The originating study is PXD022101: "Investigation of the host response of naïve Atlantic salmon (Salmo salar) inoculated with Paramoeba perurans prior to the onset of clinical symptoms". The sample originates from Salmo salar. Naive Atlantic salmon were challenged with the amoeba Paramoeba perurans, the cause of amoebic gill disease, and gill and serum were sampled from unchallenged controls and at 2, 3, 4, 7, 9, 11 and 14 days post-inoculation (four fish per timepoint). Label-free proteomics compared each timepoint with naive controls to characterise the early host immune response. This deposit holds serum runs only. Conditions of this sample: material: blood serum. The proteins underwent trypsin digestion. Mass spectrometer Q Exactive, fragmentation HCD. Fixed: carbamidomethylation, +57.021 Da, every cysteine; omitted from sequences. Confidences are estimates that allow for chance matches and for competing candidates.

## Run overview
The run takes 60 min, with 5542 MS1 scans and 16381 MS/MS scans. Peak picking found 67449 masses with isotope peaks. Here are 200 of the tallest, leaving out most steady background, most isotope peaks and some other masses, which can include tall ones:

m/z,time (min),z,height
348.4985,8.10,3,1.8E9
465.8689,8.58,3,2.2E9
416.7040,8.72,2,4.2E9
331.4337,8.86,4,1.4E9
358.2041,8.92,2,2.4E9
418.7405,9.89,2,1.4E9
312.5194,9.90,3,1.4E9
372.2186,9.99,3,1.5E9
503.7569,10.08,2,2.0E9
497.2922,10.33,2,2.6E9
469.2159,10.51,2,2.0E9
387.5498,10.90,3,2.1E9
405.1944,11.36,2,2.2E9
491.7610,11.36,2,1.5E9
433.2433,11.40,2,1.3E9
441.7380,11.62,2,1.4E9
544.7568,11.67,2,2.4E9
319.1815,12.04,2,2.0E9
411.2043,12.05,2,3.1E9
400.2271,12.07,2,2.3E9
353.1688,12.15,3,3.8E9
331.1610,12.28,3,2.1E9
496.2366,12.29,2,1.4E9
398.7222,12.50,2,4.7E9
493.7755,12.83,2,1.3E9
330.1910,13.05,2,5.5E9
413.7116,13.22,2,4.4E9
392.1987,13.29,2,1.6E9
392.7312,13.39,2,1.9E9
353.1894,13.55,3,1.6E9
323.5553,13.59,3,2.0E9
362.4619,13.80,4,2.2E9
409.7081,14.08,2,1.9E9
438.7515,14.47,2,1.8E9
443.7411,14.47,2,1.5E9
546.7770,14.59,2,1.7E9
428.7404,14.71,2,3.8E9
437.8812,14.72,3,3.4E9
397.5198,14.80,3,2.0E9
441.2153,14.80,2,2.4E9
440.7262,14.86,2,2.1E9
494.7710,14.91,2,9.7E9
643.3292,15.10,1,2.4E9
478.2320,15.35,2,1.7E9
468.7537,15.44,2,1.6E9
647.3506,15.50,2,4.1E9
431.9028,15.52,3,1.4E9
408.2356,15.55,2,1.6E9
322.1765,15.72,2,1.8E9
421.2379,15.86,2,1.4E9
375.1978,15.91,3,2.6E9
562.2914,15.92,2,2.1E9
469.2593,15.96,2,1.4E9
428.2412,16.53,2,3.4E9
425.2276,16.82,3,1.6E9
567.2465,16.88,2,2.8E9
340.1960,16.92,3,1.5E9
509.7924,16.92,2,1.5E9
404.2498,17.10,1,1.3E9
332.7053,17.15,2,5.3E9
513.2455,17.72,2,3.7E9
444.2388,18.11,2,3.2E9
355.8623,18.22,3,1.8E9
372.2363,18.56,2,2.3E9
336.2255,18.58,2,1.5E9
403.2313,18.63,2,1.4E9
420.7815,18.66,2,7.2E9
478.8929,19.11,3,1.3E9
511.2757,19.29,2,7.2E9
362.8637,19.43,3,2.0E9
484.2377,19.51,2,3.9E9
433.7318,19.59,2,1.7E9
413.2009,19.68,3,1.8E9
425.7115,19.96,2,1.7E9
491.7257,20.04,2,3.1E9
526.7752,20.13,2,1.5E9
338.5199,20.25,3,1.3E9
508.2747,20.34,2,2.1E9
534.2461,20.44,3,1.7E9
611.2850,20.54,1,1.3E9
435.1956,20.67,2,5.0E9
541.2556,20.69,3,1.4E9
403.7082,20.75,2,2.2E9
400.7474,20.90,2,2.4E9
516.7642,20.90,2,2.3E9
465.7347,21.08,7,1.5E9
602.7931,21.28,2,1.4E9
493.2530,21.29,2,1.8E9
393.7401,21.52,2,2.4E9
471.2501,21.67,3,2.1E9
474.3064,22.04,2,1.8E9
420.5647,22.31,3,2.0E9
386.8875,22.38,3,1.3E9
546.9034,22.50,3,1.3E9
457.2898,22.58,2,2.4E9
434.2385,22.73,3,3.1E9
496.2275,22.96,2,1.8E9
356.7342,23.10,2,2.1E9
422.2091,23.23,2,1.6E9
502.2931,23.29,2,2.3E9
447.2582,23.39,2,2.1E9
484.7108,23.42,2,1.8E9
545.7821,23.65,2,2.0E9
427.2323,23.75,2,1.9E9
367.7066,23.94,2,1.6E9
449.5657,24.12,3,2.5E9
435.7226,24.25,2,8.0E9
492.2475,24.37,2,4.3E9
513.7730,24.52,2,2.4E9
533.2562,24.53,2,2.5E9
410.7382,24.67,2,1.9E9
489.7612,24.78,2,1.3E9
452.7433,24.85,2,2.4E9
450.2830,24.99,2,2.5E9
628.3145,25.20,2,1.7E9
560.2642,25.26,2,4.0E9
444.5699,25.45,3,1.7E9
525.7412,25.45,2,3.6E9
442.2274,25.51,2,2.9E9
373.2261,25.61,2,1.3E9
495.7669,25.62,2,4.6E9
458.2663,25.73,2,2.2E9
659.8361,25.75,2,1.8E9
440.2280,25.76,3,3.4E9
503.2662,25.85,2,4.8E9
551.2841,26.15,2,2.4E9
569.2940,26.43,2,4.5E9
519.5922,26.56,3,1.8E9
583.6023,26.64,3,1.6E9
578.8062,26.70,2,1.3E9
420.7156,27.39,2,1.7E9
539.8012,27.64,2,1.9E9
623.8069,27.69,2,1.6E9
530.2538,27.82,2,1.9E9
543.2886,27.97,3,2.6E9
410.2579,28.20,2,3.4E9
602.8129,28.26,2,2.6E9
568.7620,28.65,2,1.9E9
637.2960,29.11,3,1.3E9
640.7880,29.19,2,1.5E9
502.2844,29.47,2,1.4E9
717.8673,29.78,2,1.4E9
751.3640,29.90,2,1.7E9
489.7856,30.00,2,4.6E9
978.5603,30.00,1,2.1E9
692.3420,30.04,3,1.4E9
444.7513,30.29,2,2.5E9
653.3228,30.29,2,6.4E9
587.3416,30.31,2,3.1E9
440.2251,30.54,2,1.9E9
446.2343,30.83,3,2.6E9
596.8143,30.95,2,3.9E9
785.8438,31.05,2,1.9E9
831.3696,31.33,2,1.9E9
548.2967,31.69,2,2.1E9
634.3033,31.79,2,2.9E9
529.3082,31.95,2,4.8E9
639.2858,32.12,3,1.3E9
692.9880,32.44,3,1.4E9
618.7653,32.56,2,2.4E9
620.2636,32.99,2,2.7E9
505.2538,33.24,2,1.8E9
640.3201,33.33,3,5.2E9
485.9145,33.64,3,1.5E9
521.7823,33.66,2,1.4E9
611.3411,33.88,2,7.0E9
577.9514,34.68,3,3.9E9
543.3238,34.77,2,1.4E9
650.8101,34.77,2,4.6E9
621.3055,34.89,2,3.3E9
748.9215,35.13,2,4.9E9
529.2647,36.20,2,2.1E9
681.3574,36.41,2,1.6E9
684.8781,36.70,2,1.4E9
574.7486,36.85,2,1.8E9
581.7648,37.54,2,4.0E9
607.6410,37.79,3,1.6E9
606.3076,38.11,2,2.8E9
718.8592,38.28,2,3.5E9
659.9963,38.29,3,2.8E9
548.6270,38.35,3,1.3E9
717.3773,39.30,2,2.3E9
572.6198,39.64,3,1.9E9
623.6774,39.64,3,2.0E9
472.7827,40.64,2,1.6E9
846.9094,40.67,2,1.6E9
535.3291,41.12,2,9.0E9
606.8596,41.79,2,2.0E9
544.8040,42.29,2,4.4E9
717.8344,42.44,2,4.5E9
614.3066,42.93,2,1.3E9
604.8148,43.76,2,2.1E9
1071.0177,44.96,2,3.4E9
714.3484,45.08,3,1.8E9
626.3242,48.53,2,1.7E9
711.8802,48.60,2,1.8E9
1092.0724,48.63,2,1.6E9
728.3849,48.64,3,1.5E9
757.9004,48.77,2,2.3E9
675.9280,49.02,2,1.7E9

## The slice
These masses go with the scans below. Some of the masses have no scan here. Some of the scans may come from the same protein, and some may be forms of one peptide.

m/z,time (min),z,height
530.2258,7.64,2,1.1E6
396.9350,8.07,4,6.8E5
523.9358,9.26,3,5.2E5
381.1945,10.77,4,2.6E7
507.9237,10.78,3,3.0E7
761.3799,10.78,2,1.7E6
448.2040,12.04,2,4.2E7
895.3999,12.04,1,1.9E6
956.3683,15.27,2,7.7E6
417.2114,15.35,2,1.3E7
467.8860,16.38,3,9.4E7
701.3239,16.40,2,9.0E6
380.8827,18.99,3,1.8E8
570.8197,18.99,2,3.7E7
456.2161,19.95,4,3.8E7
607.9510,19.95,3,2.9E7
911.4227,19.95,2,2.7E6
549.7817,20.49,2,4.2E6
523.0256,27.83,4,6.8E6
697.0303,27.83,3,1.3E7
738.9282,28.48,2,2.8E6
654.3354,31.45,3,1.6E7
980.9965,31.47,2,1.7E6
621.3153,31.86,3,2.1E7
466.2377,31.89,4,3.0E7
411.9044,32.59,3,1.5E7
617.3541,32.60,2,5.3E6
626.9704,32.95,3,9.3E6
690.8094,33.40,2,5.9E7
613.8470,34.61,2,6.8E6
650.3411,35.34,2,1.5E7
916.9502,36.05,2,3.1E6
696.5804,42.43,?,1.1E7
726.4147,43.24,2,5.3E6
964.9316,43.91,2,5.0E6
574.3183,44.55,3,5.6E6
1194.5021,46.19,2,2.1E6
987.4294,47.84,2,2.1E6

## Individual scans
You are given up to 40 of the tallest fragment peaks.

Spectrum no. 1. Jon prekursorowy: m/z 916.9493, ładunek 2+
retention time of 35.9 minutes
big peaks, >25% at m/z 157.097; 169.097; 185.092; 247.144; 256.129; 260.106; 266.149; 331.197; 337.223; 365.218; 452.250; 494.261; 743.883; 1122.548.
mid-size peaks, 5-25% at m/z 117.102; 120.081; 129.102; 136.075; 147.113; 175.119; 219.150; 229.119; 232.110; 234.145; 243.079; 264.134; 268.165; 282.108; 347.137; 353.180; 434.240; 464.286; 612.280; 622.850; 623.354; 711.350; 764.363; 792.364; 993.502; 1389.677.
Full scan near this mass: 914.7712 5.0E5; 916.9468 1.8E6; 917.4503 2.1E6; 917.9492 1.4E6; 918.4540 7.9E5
Best match: VCSPPAVPEGMTLYPSK (firm)
From: Complement component C6 (CO6, C0H9G0)
Marked peaks: y1 +K = 147.113 | y2 +S = 234.145 | y3 +P = 331.197 | y4 +Y = 494.261 | y10 = 1122.548 | y14^2+ = 743.883 | b2 +VC = 260.106 | b3 +S = 347.137 | b6 +PPA = 612.280 | b7 +V = 711.350 | y1-H2O = 129.102 | a2 = 232.110 | int. SP-CO = 157.097 | int. PA = 169.097 | int. SP = 185.092 | int. PPA = 266.149 | int. PAV = 268.165 | int. SPPA = 353.180 | int. PPAV = 365.218 | Y immonium = 136.075

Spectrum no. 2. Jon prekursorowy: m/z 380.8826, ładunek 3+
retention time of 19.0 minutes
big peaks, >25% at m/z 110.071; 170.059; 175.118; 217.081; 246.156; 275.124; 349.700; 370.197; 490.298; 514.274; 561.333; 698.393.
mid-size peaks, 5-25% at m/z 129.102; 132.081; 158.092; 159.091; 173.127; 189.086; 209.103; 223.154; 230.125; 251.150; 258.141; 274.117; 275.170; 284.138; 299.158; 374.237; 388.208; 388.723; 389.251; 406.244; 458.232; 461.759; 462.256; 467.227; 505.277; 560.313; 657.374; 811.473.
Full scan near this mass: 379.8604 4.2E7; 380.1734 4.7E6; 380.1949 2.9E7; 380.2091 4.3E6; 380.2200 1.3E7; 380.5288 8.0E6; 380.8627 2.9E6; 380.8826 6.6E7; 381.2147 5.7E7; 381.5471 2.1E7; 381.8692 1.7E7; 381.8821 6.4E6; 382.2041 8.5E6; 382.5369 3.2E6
Best match: LSELHATTLR (firm)
From: Hemoglobin subunit alpha-4 (HBA4, C0H789) (or a close relative)
Marked peaks: y1 +R = 175.118 | y3 +TL = 389.251 | y4 +T = 490.298 | y5 +A = 561.333 | y6 +H = 698.393 | y6^2+ = 349.700 | y7 +L = 811.473 | y7^2+ = 406.244 | y9^2+ +SE = 514.274 | y1-NH3 = 158.092 | y8-H2O^2+ = 461.759 | y8-NH3^2+ = 462.256 | y9-H2O^2+ = 505.277 | a2 = 173.127 | int. SE-CO = 189.086 | int. HA = 209.103 | int. SE = 217.081 | int. LH-CO = 223.154 | int. LH = 251.150 | int. SELH = 467.227 | H immonium = 110.071

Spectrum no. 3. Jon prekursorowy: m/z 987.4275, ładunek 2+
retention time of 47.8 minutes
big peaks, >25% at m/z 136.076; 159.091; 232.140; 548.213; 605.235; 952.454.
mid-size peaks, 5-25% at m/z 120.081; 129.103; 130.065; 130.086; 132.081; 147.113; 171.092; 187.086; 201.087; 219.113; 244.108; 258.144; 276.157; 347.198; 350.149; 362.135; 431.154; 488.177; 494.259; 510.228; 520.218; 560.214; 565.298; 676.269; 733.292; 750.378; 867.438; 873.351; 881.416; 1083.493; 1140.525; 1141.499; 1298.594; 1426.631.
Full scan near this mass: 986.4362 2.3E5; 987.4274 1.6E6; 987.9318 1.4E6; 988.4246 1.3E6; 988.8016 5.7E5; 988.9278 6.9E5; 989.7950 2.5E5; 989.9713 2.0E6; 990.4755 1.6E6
Best match: [-17.0265]-QSYWGAGTGMAMGQAFAEK (firm)
From: Vitronectin (LOC106581031, A0A1S3NSE7)
Marked peaks: y1 +K = 147.113 | y2 +E = 276.157 | y4 +FA = 494.259 | y5 +A = 565.298 | y7 +GQ = 750.378 | y8 +M = 881.416 | y9 +A = 952.454 | y10 +M = 1083.493 | y11 +G = 1140.525 | y13 +GT = 1298.594 | y15 +GA = 1426.631 | b3 +[-17.0265]-QSY = 362.135 | b4 +W = 548.213 | b5 +G = 605.235 | b6 +A = 676.269 | b7 +G = 733.292 | y1-H2O = 129.103 | y1-NH3 = 130.086 | y2-H2O = 258.144 | b9-H2O = 873.351 | a4 = 520.218 | int. AE = 201.087 | int. AF = 219.113 | int. WG = 244.108 | int. YW = 350.149 | F immonium = 120.081 | Y immonium = 136.076 | W immonium = 159.091

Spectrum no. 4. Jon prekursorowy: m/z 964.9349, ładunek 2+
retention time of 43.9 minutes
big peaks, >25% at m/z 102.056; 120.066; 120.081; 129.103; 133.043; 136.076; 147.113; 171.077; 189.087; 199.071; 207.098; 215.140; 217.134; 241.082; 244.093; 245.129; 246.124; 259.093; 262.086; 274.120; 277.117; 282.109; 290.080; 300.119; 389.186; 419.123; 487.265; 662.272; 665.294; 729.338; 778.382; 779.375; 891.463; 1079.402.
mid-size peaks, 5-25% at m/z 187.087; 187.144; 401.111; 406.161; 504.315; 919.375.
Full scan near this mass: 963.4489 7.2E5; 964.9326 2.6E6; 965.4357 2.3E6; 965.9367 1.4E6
Best match: KMEFEILNEGLCEEST (good)
From: Complement component C6 (CO6, C0H9G0)
Marked peaks: y1 +T = 120.066 | y2 +S = 207.098 | b3 +KME = 389.186 | b5 +FE = 665.294 | b6 +I = 778.382 | b7 +L = 891.463 | y1-H2O = 102.056 | y2-H2O = 189.087 | int. CEE-H2O = 401.111 | int. EFE = 406.161 | int. CEE = 419.123 | F immonium = 120.081 | C(cam) immonium = 133.043

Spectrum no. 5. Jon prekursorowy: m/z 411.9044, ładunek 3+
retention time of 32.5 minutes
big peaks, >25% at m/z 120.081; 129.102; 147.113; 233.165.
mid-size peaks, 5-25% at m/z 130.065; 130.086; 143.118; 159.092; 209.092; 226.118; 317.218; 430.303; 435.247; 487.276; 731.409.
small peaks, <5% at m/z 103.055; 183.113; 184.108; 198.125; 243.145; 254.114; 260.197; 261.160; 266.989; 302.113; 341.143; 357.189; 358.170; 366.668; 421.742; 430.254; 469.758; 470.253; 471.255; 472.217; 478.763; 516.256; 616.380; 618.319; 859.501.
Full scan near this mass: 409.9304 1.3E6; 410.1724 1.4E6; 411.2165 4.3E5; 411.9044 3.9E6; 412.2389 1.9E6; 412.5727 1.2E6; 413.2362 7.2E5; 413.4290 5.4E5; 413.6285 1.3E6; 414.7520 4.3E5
Best match: FINKDWIGIK (firm)
From: Vitronectin (LOC106581031, A0A1S3NSE7)
Marked peaks: y1 +K = 147.113 | y2 +I = 260.197 | y3 +G = 317.218 | y4 +I = 430.303 | y5 +W = 616.380 | y6 +D = 731.409 | y7 +K = 859.501 | y7^2+ = 430.254 | y8^2+ +N = 487.276 | b2 +FI = 261.160 | b5 +NKD = 618.319 | y1-H2O = 129.102 | y1-NH3 = 130.086 | y7-NH3^2+ = 421.742 | y8-NH3^2+ = 478.763 | b2-H2O = 243.145 | b3-H2O = 357.189 | a2 = 233.165 | int. DW = 302.113 | int. NKD = 358.170 | int. INKD = 471.255 | int. DWIG = 472.217 | F immonium = 120.081 | W immonium = 159.092

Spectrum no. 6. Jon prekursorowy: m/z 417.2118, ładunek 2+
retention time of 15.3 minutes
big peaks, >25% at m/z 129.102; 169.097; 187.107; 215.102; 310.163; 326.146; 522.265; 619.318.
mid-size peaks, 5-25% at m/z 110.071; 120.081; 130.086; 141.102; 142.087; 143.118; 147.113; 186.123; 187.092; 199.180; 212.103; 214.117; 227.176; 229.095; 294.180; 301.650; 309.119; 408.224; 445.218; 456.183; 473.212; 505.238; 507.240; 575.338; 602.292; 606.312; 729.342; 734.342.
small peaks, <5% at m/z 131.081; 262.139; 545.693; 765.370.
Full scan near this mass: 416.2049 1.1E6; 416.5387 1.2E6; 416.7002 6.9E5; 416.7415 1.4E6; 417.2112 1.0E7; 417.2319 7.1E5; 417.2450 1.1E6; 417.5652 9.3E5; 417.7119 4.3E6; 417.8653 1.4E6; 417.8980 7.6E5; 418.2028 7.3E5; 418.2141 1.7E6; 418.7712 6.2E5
Best match: VDPNNFK (firm)
From: Hemoglobin subunit alpha-4 (HBA4, C0H789) (or a close relative)
Marked peaks: y1 +K = 147.113 | y2 +F = 294.180 | y3 +N = 408.224 | y4 +N = 522.265 | y5 +P = 619.318 | y5^2+ = 310.163 | y6 +D = 734.342 | b2 +VD = 215.102 | y1-H2O = 129.102 | y1-NH3 = 130.086 | y4-NH3 = 505.238 | y5-NH3 = 602.292 | y5-NH3^2+ = 301.650 | a2 = 187.107 | int. PN = 212.103 | int. NN = 229.095 | int. PNN = 326.146 | int. PNNF = 473.212 | F immonium = 120.081

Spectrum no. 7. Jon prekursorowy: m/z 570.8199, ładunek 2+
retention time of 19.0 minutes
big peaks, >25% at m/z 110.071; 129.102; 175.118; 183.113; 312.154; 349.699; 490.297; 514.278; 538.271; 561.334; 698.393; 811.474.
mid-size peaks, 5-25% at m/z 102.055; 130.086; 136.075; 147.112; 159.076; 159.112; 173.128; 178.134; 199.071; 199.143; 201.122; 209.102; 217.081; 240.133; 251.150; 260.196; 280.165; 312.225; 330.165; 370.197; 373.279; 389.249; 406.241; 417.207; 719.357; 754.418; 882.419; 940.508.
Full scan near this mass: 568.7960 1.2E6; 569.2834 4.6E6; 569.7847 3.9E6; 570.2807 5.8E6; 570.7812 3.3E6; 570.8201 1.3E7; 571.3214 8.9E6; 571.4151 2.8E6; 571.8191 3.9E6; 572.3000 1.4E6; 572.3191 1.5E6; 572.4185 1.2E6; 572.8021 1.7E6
Same neutral mass as scan 2, at another charge and at about the same time. Shared peaks include scan 2's y3, y4, y5, y6, y6^2+, y7, y7^2+ and y9^2+.
Best match: LSELHATTLR (firm)
From: Hemoglobin subunit alpha-4 (HBA4, C0H789) (or a close relative)
Marked peaks: y1 +R = 175.118 | y3 +TL = 389.249 | y4 +T = 490.297 | y5 +A = 561.334 | y6 +H = 698.393 | y6^2+ = 349.699 | y7 +L = 811.474 | y7^2+ = 406.241 | y9^2+ +SE = 514.278 | b2 +LS = 201.122 | b3 +E = 330.165 | b2-H2O = 183.113 | b3-H2O = 312.154 | a2 = 173.128 | int. SE-H2O = 199.071 | int. HA = 209.102 | int. SE = 217.081 | int. LH = 251.150 | E immonium = 102.055 | H immonium = 110.071

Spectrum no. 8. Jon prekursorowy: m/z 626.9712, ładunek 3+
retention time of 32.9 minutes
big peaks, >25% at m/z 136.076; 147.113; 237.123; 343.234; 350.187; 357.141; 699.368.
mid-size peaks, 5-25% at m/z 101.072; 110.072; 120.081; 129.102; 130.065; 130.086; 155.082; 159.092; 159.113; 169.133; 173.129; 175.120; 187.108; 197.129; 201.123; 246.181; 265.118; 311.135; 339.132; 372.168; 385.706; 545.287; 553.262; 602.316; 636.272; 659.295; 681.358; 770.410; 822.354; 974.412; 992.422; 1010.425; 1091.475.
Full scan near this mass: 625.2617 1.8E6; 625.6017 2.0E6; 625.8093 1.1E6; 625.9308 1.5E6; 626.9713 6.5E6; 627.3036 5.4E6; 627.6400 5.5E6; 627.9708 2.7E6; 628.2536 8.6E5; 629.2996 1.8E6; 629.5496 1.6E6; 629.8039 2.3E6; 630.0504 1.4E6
Best match: TYFSHWTSVAPGSDPVK (firm)
From: Hemoglobin subunit alpha-4 (HBA4, C0H789) (or a close relative)
Marked peaks: y1 +K = 147.113 | y2 +V = 246.181 | y3 +P = 343.234 | y5 +SD = 545.287 | y6 +G = 602.316 | y7 +P = 699.368 | y7^2+ = 350.187 | y8 +A = 770.410 | y8^2+ = 385.706 | b2 +TY = 265.118 | b5 +FSH = 636.272 | b6 +W = 822.354 | b8 +TS = 1010.425 | y1-H2O = 129.102 | y1-NH3 = 130.086 | y7-H2O = 681.358 | b8-H2O = 992.422 | a2 = 237.123 | int. PG = 155.082 | int. SV-CO = 159.113 | int. PV-CO = 169.133 | int. SV = 187.108 | int. PV = 197.129 | int. PGSD = 357.141 | int. FSH = 372.168 | int. PGSDPV = 553.262 | H immonium = 110.072 | F immonium = 120.081 | Y immonium = 136.076 | W immonium = 159.092

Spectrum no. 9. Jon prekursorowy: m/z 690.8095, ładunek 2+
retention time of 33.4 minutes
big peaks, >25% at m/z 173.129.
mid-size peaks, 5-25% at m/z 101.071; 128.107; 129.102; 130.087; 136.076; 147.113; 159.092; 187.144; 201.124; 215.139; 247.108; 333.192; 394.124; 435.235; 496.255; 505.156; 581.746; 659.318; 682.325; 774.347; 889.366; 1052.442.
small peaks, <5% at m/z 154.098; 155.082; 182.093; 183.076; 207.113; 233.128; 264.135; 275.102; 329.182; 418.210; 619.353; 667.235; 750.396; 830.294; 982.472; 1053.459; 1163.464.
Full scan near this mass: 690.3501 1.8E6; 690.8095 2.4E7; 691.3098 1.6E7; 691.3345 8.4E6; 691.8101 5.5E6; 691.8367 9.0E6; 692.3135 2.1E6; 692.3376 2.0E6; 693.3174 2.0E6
Best match: SIQYDDYYWK (firm)
From: Complement component C6 (CO6, C0H9G0)
Marked peaks: y1 +K = 147.113 | y2 +W = 333.192 | y3 +Y = 496.255 | y4 +Y = 659.318 | y5 +D = 774.347 | y6 +D = 889.366 | y7 +Y = 1052.442 | b2 +SI = 201.124 | b3 +Q = 329.182 | y1-H2O = 129.102 | y1-NH3 = 130.087 | y8-NH3 = 1163.464 | y8-H2O^2+ = 581.746 | a2 = 173.129 | int. YDD = 394.124 | Q immonium = 101.071 | Y immonium = 136.076 | W immonium = 159.092

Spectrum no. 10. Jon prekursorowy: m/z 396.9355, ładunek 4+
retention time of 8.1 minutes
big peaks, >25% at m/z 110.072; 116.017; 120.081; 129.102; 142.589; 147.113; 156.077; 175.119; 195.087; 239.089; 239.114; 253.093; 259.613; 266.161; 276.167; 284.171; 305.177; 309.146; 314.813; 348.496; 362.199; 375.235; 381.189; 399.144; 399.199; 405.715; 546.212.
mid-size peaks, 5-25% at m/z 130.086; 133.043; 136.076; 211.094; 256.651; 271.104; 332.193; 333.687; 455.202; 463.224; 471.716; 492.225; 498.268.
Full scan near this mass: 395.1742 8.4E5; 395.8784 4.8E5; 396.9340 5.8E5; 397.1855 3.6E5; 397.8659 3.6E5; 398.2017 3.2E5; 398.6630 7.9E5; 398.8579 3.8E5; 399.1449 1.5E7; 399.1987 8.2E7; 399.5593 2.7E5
Best match: KDACQGDSGGPHVTR (firm)
From: coagulation factor Xa (f10, A0A1S3MXE9)
Marked peaks: y1 +R = 175.119 | y2 +T = 276.167 | y3 +V = 375.235 | y4^2+ +H = 256.651 | y5^2+ +P = 305.177 | y6^2+ +G = 333.687 | y7^2+ +G = 362.199 | y8^2+ +S = 405.715 | y9^2+ +D = 463.224 | H immonium = 110.072 | C(cam) immonium = 133.043

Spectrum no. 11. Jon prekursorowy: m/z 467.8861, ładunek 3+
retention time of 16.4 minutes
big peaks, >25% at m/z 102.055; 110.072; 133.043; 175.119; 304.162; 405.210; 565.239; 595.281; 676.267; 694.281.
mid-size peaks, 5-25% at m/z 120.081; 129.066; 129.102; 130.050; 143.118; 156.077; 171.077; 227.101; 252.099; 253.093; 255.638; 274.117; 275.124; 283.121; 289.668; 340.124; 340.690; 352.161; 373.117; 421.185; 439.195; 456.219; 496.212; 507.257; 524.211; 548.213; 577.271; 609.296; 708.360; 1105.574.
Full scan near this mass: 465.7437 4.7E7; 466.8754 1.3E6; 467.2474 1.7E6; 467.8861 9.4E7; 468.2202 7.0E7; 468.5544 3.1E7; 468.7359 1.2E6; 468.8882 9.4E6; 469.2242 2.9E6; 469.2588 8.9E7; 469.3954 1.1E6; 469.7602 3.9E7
Best match: VDHSVGLECTER (firm)
From: Complement component C6 (CO6, C0H9G0)
Marked peaks: y1 +R = 175.119 | y2 +E = 304.162 | y3 +T = 405.210 | y4 +C = 565.239 | y4^2+ = 283.121 | y5 +E = 694.281 | b3 +VDH = 352.161 | b4 +S = 439.195 | b6 +VG = 595.281 | b7 +L = 708.360 | y4-NH3 = 548.213 | y4-H2O^2+ = 274.117 | y5-H2O = 676.267 | b4-H2O = 421.185 | b6-H2O = 577.271 | int. DH = 253.093 | int. DHS = 340.124 | E immonium = 102.055 | H immonium = 110.072 | C(cam) immonium = 133.043

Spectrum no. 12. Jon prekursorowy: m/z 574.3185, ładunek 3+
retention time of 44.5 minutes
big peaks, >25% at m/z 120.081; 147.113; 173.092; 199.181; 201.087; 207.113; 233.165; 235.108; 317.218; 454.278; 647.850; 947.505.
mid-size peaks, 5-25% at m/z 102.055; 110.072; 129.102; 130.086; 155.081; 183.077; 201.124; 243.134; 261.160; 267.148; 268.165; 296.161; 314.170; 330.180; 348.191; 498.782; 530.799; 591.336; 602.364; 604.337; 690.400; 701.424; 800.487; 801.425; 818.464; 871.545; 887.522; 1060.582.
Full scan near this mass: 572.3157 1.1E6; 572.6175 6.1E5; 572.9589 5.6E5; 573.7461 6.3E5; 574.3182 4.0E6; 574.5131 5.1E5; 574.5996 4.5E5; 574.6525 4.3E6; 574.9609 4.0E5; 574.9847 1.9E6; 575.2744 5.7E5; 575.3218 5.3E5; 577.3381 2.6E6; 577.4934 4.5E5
Best match: EALISFLEQVHHGIK (firm)
From: Carboxypeptidase N catalytic chain isoform X1 (cpn1, A0ABM3DG83)
Marked peaks: y1 +K = 147.113 | y3 +GI = 317.218 | y4 +H = 454.278 | y5 +H = 591.336 | y6 +V = 690.400 | y7 +Q = 818.464 | y8 +E = 947.505 | y9 +L = 1060.582 | y9^2+ = 530.799 | y10^2+ +F = 604.337 | y11^2+ +S = 647.850 | b2 +EA = 201.087 | b3 +L = 314.170 | y1-H2O = 129.102 | y1-NH3 = 130.086 | b2-H2O = 183.077 | b3-H2O = 296.161 | a1 = 102.055 | a2 = 173.092 | int. IS = 201.124 | int. SF-CO = 207.113 | int. FL-CO = 233.165 | int. SF = 235.108 | int. LE = 243.134 | int. FL = 261.160 | int. ISF-H2O = 330.180 | int. ISF = 348.191 | H immonium = 110.072 | F immonium = 120.081

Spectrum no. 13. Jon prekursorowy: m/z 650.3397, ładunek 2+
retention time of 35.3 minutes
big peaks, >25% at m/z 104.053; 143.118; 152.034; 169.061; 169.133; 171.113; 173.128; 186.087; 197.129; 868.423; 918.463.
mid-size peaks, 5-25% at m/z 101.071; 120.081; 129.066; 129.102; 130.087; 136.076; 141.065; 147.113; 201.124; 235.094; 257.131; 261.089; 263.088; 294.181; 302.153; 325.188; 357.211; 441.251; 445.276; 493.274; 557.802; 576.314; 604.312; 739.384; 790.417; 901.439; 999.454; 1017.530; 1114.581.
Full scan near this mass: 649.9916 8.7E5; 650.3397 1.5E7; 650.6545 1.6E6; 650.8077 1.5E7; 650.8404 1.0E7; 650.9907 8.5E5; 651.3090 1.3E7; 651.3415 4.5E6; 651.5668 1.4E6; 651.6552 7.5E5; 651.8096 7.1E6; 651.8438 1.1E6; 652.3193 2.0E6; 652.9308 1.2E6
Best match: GQPVQSVYFFK (firm)
From: Vitronectin (LOC106581031, A0A1S3NSE7)
Marked peaks: y1 +K = 147.113 | y2 +F = 294.181 | y3 +F = 441.251 | y4 +Y = 604.312 | y6 +SV = 790.417 | y7 +Q = 918.463 | y8 +V = 1017.530 | y9 +P = 1114.581 | y9^2+ = 557.802 | b2 +GQ = 186.087 | y1-H2O = 129.102 | y1-NH3 = 130.087 | y7-NH3 = 901.439 | b2-NH3 = 169.061 | int. QPV = 325.188 | Q immonium = 101.071 | F immonium = 120.081 | Y immonium = 136.076
Probably mixed in: VAMMEYMAQVK (2+, m/z 650.80): b2 = 171.113 | b3 = 302.153 | y4 = 445.276 | y5 = 576.314 | y6 = 739.384 | y7 = 868.423

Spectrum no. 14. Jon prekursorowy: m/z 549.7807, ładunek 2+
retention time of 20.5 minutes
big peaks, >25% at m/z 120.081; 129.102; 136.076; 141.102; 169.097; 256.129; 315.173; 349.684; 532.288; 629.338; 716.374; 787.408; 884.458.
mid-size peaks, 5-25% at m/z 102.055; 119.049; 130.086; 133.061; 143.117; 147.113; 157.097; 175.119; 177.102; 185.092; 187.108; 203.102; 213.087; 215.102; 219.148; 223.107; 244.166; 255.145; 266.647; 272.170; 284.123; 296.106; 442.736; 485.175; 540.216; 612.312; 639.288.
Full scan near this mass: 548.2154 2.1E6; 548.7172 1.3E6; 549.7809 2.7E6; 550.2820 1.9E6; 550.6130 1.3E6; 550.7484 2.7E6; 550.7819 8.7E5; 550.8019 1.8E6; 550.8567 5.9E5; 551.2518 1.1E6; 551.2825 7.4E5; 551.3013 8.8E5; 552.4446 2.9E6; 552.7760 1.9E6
Best match: VDPASPPYPR (firm)
From: Vitronectin (LOC106581031, A0A1S3NSE7)
Marked peaks: y1 +R = 175.119 | y2 +P = 272.170 | y4 +PY = 532.288 | y5 +P = 629.338 | y5^2+ = 315.173 | y6 +S = 716.374 | y7 +A = 787.408 | y8 +P = 884.458 | y8^2+ = 442.736 | b2 +VD = 215.102 | y2-NH3 = 255.145 | y5-NH3 = 612.312 | y6-H2O^2+ = 349.684 | a2 = 187.108 | int. PA-CO = 141.102 | int. SP-CO = 157.097 | int. PA = 169.097 | int. SP = 185.092 | int. DP = 213.087 | int. PAS = 256.129 | int. DPA = 284.123 | Y immonium = 136.076

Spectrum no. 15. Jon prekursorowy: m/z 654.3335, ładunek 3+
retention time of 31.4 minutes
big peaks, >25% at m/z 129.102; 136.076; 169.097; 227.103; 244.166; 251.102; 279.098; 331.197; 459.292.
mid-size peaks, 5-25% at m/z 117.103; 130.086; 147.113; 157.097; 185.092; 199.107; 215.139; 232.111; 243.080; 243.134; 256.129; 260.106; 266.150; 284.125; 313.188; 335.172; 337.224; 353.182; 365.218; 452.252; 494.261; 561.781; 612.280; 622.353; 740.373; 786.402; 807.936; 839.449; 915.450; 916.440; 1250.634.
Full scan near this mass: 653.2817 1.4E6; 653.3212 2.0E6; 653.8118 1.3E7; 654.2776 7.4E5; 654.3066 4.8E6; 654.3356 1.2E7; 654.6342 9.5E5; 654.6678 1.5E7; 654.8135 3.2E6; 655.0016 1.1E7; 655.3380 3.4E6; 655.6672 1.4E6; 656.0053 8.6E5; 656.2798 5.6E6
Against scan 1, this peptide measures about 128.09 Da heavier. The peaks in common include scan 1's y1, y3 and y4. Moved by the same mass: that scan's b6 to 740.373 (b7 here), b7 to 839.449 (b8 here).
Best match: KVCSPPAVPEGMTLYPSK (good)
From: Complement component C6 (CO6, C0H9G0)
Marked peaks: y1 +K = 147.113 | y3 +PS = 331.197 | y4 +Y = 494.261 | b6^2+ = 335.172 | b7 +A = 740.373 | b8 +V = 839.449 | b11^2+ +PEG = 561.781 | y1-H2O = 129.102 | y1-NH3 = 130.086 | y3-H2O = 313.188 | y3-H2O^2+ = 157.097 | int. PPA = 266.150 | int. PEG = 284.125 | int. SPPA = 353.182 | int. PPAV = 365.218 | Y immonium = 136.076

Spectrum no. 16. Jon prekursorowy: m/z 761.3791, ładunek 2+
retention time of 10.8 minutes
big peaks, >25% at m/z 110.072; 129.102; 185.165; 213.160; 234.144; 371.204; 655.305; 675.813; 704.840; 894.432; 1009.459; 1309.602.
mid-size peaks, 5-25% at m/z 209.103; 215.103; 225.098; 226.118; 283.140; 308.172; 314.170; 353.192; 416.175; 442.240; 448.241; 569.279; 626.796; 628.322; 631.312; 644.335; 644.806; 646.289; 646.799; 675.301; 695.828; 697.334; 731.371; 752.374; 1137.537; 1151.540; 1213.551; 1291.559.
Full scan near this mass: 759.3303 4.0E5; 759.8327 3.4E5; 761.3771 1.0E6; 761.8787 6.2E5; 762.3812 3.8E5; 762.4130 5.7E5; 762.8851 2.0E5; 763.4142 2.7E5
Best match: IVGDKDYSTTAHSK (firm)
From: L-lactate dehydrogenase (LOC106573043, A0A1S3MJX7)
Marked peaks: y2 +SK = 234.144 | y3 +H = 371.204 | y4 +A = 442.240 | y6 +TT = 644.335 | y7 +S = 731.371 | y8 +Y = 894.432 | y9 +D = 1009.459 | y10^2+ +K = 569.279 | y11^2+ +D = 626.796 | y12 +G = 1309.602 | y12^2+ = 655.305 | y13^2+ +V = 704.840 | b2 +IV = 213.160 | b6 = 628.322 | b12^2+ = 644.806 | y1-H2O = 129.102 | y3-H2O = 353.192 | y12-NH3^2+ = 646.799 | y13-H2O^2+ = 695.828 | a2 = 185.165 | precursor-H2O^2+ = 752.374 | int. AH = 209.103 | int. HS = 225.098 | int. GDKD = 416.175 | H immonium = 110.072

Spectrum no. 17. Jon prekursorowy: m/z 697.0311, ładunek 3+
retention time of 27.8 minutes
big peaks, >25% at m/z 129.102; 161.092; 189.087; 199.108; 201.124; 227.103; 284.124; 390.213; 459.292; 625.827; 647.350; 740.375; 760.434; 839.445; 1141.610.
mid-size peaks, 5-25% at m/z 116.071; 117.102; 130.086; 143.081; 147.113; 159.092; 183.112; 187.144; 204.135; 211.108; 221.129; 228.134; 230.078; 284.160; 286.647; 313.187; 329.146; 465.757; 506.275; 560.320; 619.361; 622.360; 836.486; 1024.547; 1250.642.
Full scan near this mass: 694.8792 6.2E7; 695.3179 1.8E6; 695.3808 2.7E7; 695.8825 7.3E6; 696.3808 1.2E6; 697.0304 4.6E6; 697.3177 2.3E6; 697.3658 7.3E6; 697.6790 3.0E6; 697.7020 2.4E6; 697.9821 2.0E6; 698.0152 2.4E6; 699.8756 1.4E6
Against scan 15, the neutral mass is about 128.09 Da heavier. The peaks in common include scan 15's b7, b8 and y1. Moved by the same mass: scan 15's y3 to 459.292 (y4 here), y4 to 622.360 (y5 here).
Best match: KVCSPPAVPEGMTLYPSKK (good)
From: Complement component C6 (CO6, C0H9G0)
Marked peaks: y1 +K = 147.113 | y4 +PSK = 459.292 | y5 +Y = 622.360 | y7 +TL = 836.486 | y9 +GM = 1024.547 | y11 +PE = 1250.642 | y11^2+ = 625.827 | b5^2+ = 286.647 | b7 +PA = 740.375 | b8 +V = 839.445 | y1-H2O = 129.102 | y1-NH3 = 130.086 | int. PEG = 284.124 | int. PSK = 313.187

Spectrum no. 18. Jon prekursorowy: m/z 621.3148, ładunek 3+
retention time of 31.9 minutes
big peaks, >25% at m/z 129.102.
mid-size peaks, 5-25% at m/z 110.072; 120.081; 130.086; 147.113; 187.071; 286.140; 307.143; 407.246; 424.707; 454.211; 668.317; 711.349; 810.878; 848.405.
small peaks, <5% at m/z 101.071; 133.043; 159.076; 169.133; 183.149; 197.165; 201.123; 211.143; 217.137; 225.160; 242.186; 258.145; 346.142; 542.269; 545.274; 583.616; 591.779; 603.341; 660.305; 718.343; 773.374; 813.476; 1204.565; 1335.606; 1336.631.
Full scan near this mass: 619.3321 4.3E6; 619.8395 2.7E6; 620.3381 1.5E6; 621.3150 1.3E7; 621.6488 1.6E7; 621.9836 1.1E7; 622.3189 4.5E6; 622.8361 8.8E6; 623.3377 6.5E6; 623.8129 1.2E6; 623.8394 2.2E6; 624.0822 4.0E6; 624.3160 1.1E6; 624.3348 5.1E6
Best match: LKGEVMDLQHGSLFCK (firm)
From: L-lactate dehydrogenase (LOC106573043, A0A1S3MJX7)
Marked peaks: y1 +K = 147.113 | y2 +C = 307.143 | y3 +F = 454.211 | y6 +GSL = 711.349 | y7 +H = 848.405 | y7^2+ = 424.707 | y9^2+ +LQ = 545.274 | y10 +D = 1204.565 | y11 +M = 1335.606 | y11^2+ = 668.317 | y14^2+ +GEV = 810.878 | y15^3+ +K = 583.616 | b2 +LK = 242.186 | b7 = 773.374 | y1-H2O = 129.102 | y1-NH3 = 130.086 | b2-NH3 = 225.160 | int. GSL = 258.145 | int. GEV = 286.140 | int. VMD = 346.142 | Q immonium = 101.071 | H immonium = 110.072 | F immonium = 120.081 | C(cam) immonium = 133.043

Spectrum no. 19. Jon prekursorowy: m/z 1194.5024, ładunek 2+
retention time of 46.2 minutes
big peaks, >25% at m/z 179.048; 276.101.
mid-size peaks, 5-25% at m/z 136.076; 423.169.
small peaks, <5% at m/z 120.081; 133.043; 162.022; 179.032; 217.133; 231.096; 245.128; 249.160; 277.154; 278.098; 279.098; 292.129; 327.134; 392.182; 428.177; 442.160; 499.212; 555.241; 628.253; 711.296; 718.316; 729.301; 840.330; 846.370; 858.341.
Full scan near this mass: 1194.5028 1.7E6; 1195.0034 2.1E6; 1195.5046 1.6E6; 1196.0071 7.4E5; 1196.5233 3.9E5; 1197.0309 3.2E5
Best match: none found

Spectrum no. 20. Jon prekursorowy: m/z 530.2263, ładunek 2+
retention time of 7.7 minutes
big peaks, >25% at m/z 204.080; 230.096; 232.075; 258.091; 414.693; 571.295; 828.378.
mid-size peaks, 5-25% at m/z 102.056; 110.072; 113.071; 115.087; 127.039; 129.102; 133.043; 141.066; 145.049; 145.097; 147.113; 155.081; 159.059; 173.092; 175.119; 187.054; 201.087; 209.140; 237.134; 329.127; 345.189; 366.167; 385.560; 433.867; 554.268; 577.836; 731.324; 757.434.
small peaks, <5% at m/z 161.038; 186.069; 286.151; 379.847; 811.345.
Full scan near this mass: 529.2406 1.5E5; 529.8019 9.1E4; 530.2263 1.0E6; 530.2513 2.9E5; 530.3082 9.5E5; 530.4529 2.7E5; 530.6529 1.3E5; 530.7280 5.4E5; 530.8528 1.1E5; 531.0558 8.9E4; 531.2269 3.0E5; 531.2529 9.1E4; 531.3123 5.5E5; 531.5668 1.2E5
Best match: CAPCPNNAR (firm)
From: Complement component C6 (CO6, C0H9G0)
Marked peaks: y1 +R = 175.119 | y5 = 571.295 | y5^2+ = 286.151 | y6 +C = 731.324 | y6^2+ = 366.167 | y7 +P = 828.378 | y7^2+ = 414.693 | b2 +CA = 232.075 | b3 +P = 329.127 | y5-NH3 = 554.268 | y7-NH3 = 811.345 | a1 = 133.043 | a2 = 204.080 | int. PC-CO = 230.096 | int. PC = 258.091

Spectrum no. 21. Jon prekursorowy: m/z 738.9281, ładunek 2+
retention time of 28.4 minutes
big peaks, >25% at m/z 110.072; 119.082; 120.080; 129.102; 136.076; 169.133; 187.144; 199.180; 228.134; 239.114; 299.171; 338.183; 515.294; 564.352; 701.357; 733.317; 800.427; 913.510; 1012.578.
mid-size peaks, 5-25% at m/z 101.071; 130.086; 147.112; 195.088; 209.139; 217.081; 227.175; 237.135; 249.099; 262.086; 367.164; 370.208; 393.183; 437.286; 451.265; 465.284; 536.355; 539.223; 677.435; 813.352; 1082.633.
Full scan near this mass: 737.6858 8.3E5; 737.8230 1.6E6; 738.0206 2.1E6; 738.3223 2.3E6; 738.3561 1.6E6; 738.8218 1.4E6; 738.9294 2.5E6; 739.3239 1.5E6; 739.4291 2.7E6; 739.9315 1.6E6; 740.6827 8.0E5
Best match: LITHVLVGEPVGSR (good)
From: a variant or close relative of L-lactate dehydrogenase (LOC106573043, A0A1S3MJX7)
Marked peaks: y5 = 515.294 | y7 +GE = 701.357 | y8 +V = 800.427 | y9 +L = 913.510 | y10 +V = 1012.578 | b2 +LI = 227.175 | b4 +TH = 465.284 | b5 +V = 564.352 | b6 +L = 677.435 | a2 = 199.180 | a4 = 437.286 | a5 = 536.355 | int. THV = 338.183 | int. ITHV = 451.265 | H immonium = 110.072

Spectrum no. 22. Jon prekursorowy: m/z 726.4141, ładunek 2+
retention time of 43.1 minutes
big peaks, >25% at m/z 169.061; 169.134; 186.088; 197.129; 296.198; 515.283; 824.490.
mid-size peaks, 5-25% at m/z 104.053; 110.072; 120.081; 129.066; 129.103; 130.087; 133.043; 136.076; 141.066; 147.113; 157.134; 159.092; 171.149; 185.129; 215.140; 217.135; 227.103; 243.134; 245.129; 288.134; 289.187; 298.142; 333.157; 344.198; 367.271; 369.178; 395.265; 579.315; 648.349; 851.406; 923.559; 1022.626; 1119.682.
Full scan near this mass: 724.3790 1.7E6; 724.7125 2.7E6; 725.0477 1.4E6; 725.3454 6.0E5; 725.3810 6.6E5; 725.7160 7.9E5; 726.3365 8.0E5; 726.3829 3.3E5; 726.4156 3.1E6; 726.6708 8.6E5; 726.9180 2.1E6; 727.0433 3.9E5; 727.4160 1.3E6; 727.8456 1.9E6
Best match: GQFPVVVPLPEAAK (firm)
From: Vitronectin (LOC106581031, A0A1S3NSE7)
Marked peaks: y1 +K = 147.113 | y3 +AA = 289.187 | y5 +PE = 515.283 | y8 +VPL = 824.490 | y9 +V = 923.559 | y10 +V = 1022.626 | y11 +P = 1119.682 | b2 +GQ = 186.088 | b3 +F = 333.157 | y1-H2O = 129.103 | y1-NH3 = 130.087 | b2-NH3 = 169.061 | int. PV-CO = 169.134 | int. PV = 197.129 | int. FP-CO = 217.135 | int. PE = 227.103 | int. FP = 245.129 | int. PVV = 296.198 | int. PEA = 298.142 | int. FPV = 344.198 | int. PEAA = 369.178 | int. PVVV = 395.265 | int. PLPEAA = 579.315 | F immonium = 120.081

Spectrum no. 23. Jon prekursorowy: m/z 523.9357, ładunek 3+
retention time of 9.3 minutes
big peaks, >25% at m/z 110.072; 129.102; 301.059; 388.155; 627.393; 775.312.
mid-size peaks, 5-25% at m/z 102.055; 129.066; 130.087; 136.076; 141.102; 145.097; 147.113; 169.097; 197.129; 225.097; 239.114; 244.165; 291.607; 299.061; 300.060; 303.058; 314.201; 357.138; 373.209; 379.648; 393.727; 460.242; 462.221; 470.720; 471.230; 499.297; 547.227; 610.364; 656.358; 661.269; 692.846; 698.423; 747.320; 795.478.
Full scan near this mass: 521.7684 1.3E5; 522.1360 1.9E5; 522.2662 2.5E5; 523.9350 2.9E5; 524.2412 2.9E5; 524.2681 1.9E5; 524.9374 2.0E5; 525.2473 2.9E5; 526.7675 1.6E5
Best match: TRECNNPAPLRGGK (good)
From: Complement component C6 (CO6, C0H9G0)
Marked peaks: y1 +K = 147.113 | y6 = 627.393 | y6^2+ = 314.201 | y7 +A = 698.423 | y8 +P = 795.478 | b4 = 547.227 | b5 +N = 661.269 | b6 +N = 775.312 | b6^2+ = 388.155 | y1-H2O = 129.102 | y1-NH3 = 130.087 | y6-NH3 = 610.364 | b6-NH3^2+ = 379.648 | a6 = 747.320 | int. PA-CO = 141.102 | int. PA = 169.097 | E immonium = 102.055

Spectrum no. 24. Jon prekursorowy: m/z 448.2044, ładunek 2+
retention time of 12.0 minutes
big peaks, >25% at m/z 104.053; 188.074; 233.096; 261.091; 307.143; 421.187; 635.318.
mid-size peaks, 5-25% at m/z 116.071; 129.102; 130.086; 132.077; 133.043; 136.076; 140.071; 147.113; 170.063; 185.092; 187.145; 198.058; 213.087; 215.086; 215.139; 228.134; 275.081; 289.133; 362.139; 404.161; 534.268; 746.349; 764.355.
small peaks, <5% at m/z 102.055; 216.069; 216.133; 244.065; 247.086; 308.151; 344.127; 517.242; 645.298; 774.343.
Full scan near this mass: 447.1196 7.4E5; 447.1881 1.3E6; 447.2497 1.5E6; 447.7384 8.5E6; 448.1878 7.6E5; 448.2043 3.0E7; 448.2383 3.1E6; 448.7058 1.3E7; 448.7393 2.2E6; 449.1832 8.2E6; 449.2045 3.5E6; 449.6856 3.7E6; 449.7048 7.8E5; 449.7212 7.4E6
Best match: METLNCK (firm)
From: Complement component C6 (CO6, C0H9G0)
Marked peaks: y1 +K = 147.113 | y2 +C = 307.143 | y3 +N = 421.187 | y4 +L = 534.268 | y5 +T = 635.318 | y6 +E = 764.355 | b2 +ME = 261.091 | b3 +T = 362.139 | y1-H2O = 129.102 | y1-NH3 = 130.086 | y2-H2O = 289.133 | y3-NH3 = 404.161 | y4-NH3 = 517.242 | y6-H2O = 746.349 | b3-H2O = 344.127 | a2 = 233.096 | int. TL-CO = 187.145 | int. TL = 215.139 | int. LN = 228.134 | int. NC-CO = 247.086 | int. NC = 275.081 | E immonium = 102.055 | M immonium = 104.053 | C(cam) immonium = 133.043

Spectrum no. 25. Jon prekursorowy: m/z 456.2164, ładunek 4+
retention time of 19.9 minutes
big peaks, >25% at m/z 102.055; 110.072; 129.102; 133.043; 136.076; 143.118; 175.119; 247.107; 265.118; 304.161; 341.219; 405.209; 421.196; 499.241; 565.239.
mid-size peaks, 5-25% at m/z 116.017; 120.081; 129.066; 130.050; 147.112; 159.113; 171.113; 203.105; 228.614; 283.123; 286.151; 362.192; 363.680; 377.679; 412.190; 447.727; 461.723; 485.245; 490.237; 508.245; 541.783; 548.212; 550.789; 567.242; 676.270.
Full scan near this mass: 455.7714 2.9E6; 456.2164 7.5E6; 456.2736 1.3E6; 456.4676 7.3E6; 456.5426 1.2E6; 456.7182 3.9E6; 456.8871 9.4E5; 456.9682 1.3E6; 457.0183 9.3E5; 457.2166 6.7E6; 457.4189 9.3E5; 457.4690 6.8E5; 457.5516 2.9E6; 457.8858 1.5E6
Compared with scan 11, the neutral mass is about 420.20 Da heavier. The peaks in common include scan 11's y1, y2, y3, y4 and y4^2+.
Best match: EYKVDHSVGLECTER (good)
From: Complement component C6 (CO6, C0H9G0)
Marked peaks: y1 +R = 175.119 | y2 +E = 304.161 | y3 +T = 405.209 | y3^2+ = 203.105 | y4 +C = 565.239 | y4^2+ = 283.123 | b9^2+ = 508.245 | y2-H2O = 286.151 | y4-NH3 = 548.212 | y5-H2O = 676.270 | b6-H2O^2+ = 377.679 | b7-H2O^2+ = 421.196 | b9-H2O^2+ = 499.241 | a1 = 102.055 | a2 = 265.118 | int. GL-CO = 143.118 | int. GL = 171.113 | H immonium = 110.072 | C(cam) immonium = 133.043 | Y immonium = 136.076

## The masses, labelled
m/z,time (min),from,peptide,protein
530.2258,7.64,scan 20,CAPCPNNAR,CO6
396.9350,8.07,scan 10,KDACQGDSGGPHVTR,f10
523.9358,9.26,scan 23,TRECNNPAPLRGGK,CO6
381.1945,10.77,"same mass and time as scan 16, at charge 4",IVGDKDYSTTAHSK,L-lactate dehydrogenase (A0A1S3MJX7)
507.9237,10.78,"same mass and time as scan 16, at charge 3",IVGDKDYSTTAHSK,L-lactate dehydrogenase (A0A1S3MJX7)
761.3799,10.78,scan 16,IVGDKDYSTTAHSK,L-lactate dehydrogenase (A0A1S3MJX7)
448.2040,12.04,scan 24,METLNCK,CO6
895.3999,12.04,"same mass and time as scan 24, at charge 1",METLNCK,CO6
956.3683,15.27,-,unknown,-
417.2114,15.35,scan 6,VDPNNFK,HBA4 (or a close relative)
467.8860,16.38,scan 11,VDHSVGLECTER,CO6
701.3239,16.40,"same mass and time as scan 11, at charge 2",VDHSVGLECTER,CO6
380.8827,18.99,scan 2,LSELHATTLR,HBA4 (or a close relative)
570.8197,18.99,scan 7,LSELHATTLR,HBA4 (or a close relative)
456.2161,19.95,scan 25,EYKVDHSVGLECTER,CO6
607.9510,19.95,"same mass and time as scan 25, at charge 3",EYKVDHSVGLECTER,CO6
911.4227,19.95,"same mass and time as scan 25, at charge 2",EYKVDHSVGLECTER,CO6
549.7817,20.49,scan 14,VDPASPPYPR,Vitronectin (A0A1S3NSE7)
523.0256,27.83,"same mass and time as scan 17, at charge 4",KVCSPPAVPEGMTLYPSKK,CO6
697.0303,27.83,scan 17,KVCSPPAVPEGMTLYPSKK,CO6
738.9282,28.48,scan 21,LITHVLVGEPVGSR,a variant or close relative of L-lactate dehydrogenase (A0A1S3MJX7)
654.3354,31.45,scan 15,KVCSPPAVPEGMTLYPSK,CO6
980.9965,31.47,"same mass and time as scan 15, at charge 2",KVCSPPAVPEGMTLYPSK,CO6
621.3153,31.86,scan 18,LKGEVMDLQHGSLFCK,L-lactate dehydrogenase (A0A1S3MJX7)
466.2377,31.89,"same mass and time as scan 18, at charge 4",LKGEVMDLQHGSLFCK,L-lactate dehydrogenase (A0A1S3MJX7)
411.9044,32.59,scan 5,FINKDWIGIK,Vitronectin (A0A1S3NSE7)
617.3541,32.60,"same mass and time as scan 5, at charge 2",FINKDWIGIK,Vitronectin (A0A1S3NSE7)
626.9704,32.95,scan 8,TYFSHWTSVAPGSDPVK,HBA4 (or a close relative)
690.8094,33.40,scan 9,SIQYDDYYWK,CO6
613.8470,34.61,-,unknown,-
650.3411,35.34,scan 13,GQPVQSVYFFK,Vitronectin (A0A1S3NSE7)
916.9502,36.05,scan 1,VCSPPAVPEGMTLYPSK,CO6
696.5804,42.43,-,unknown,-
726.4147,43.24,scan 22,GQFPVVVPLPEAAK,Vitronectin (A0A1S3NSE7)
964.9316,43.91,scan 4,KMEFEILNEGLCEEST,CO6
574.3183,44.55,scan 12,EALISFLEQVHHGIK,cpn1
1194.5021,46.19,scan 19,unknown,-
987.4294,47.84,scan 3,[-17.0265]-QSYWGAGTGMAMGQAFAEK,Vitronectin (A0A1S3NSE7)

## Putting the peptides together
- Scans 1, 4, 9, 11, 15, 17, 20, 23, 24 and 25: 10 peptides of Complement component C6 (CO6, C0H9G0). These scans cover residues 50-59, 136-142, 527-535, 590-603, 706-739 and 925-940 of its 940 residues.
- Scans 2, 6, 7 and 8: 3 peptides of Hemoglobin subunit alpha-4 (HBA4, C0H789). These scans cover residues 42-58 and 85-101 of its 143 residues.
- Scans 3, 5, 13, 14 and 22: 5 peptides of Vitronectin (LOC106581031, A0A1S3NSE7). These scans cover residues 137-150, 421-430, 515-533, 628-638 and 652-661 of its 680 residues.
- Scans 16, 18 and 21: 3 peptides of L-lactate dehydrogenase (LOC106573043, A0A1S3MJX7) or of its close relatives.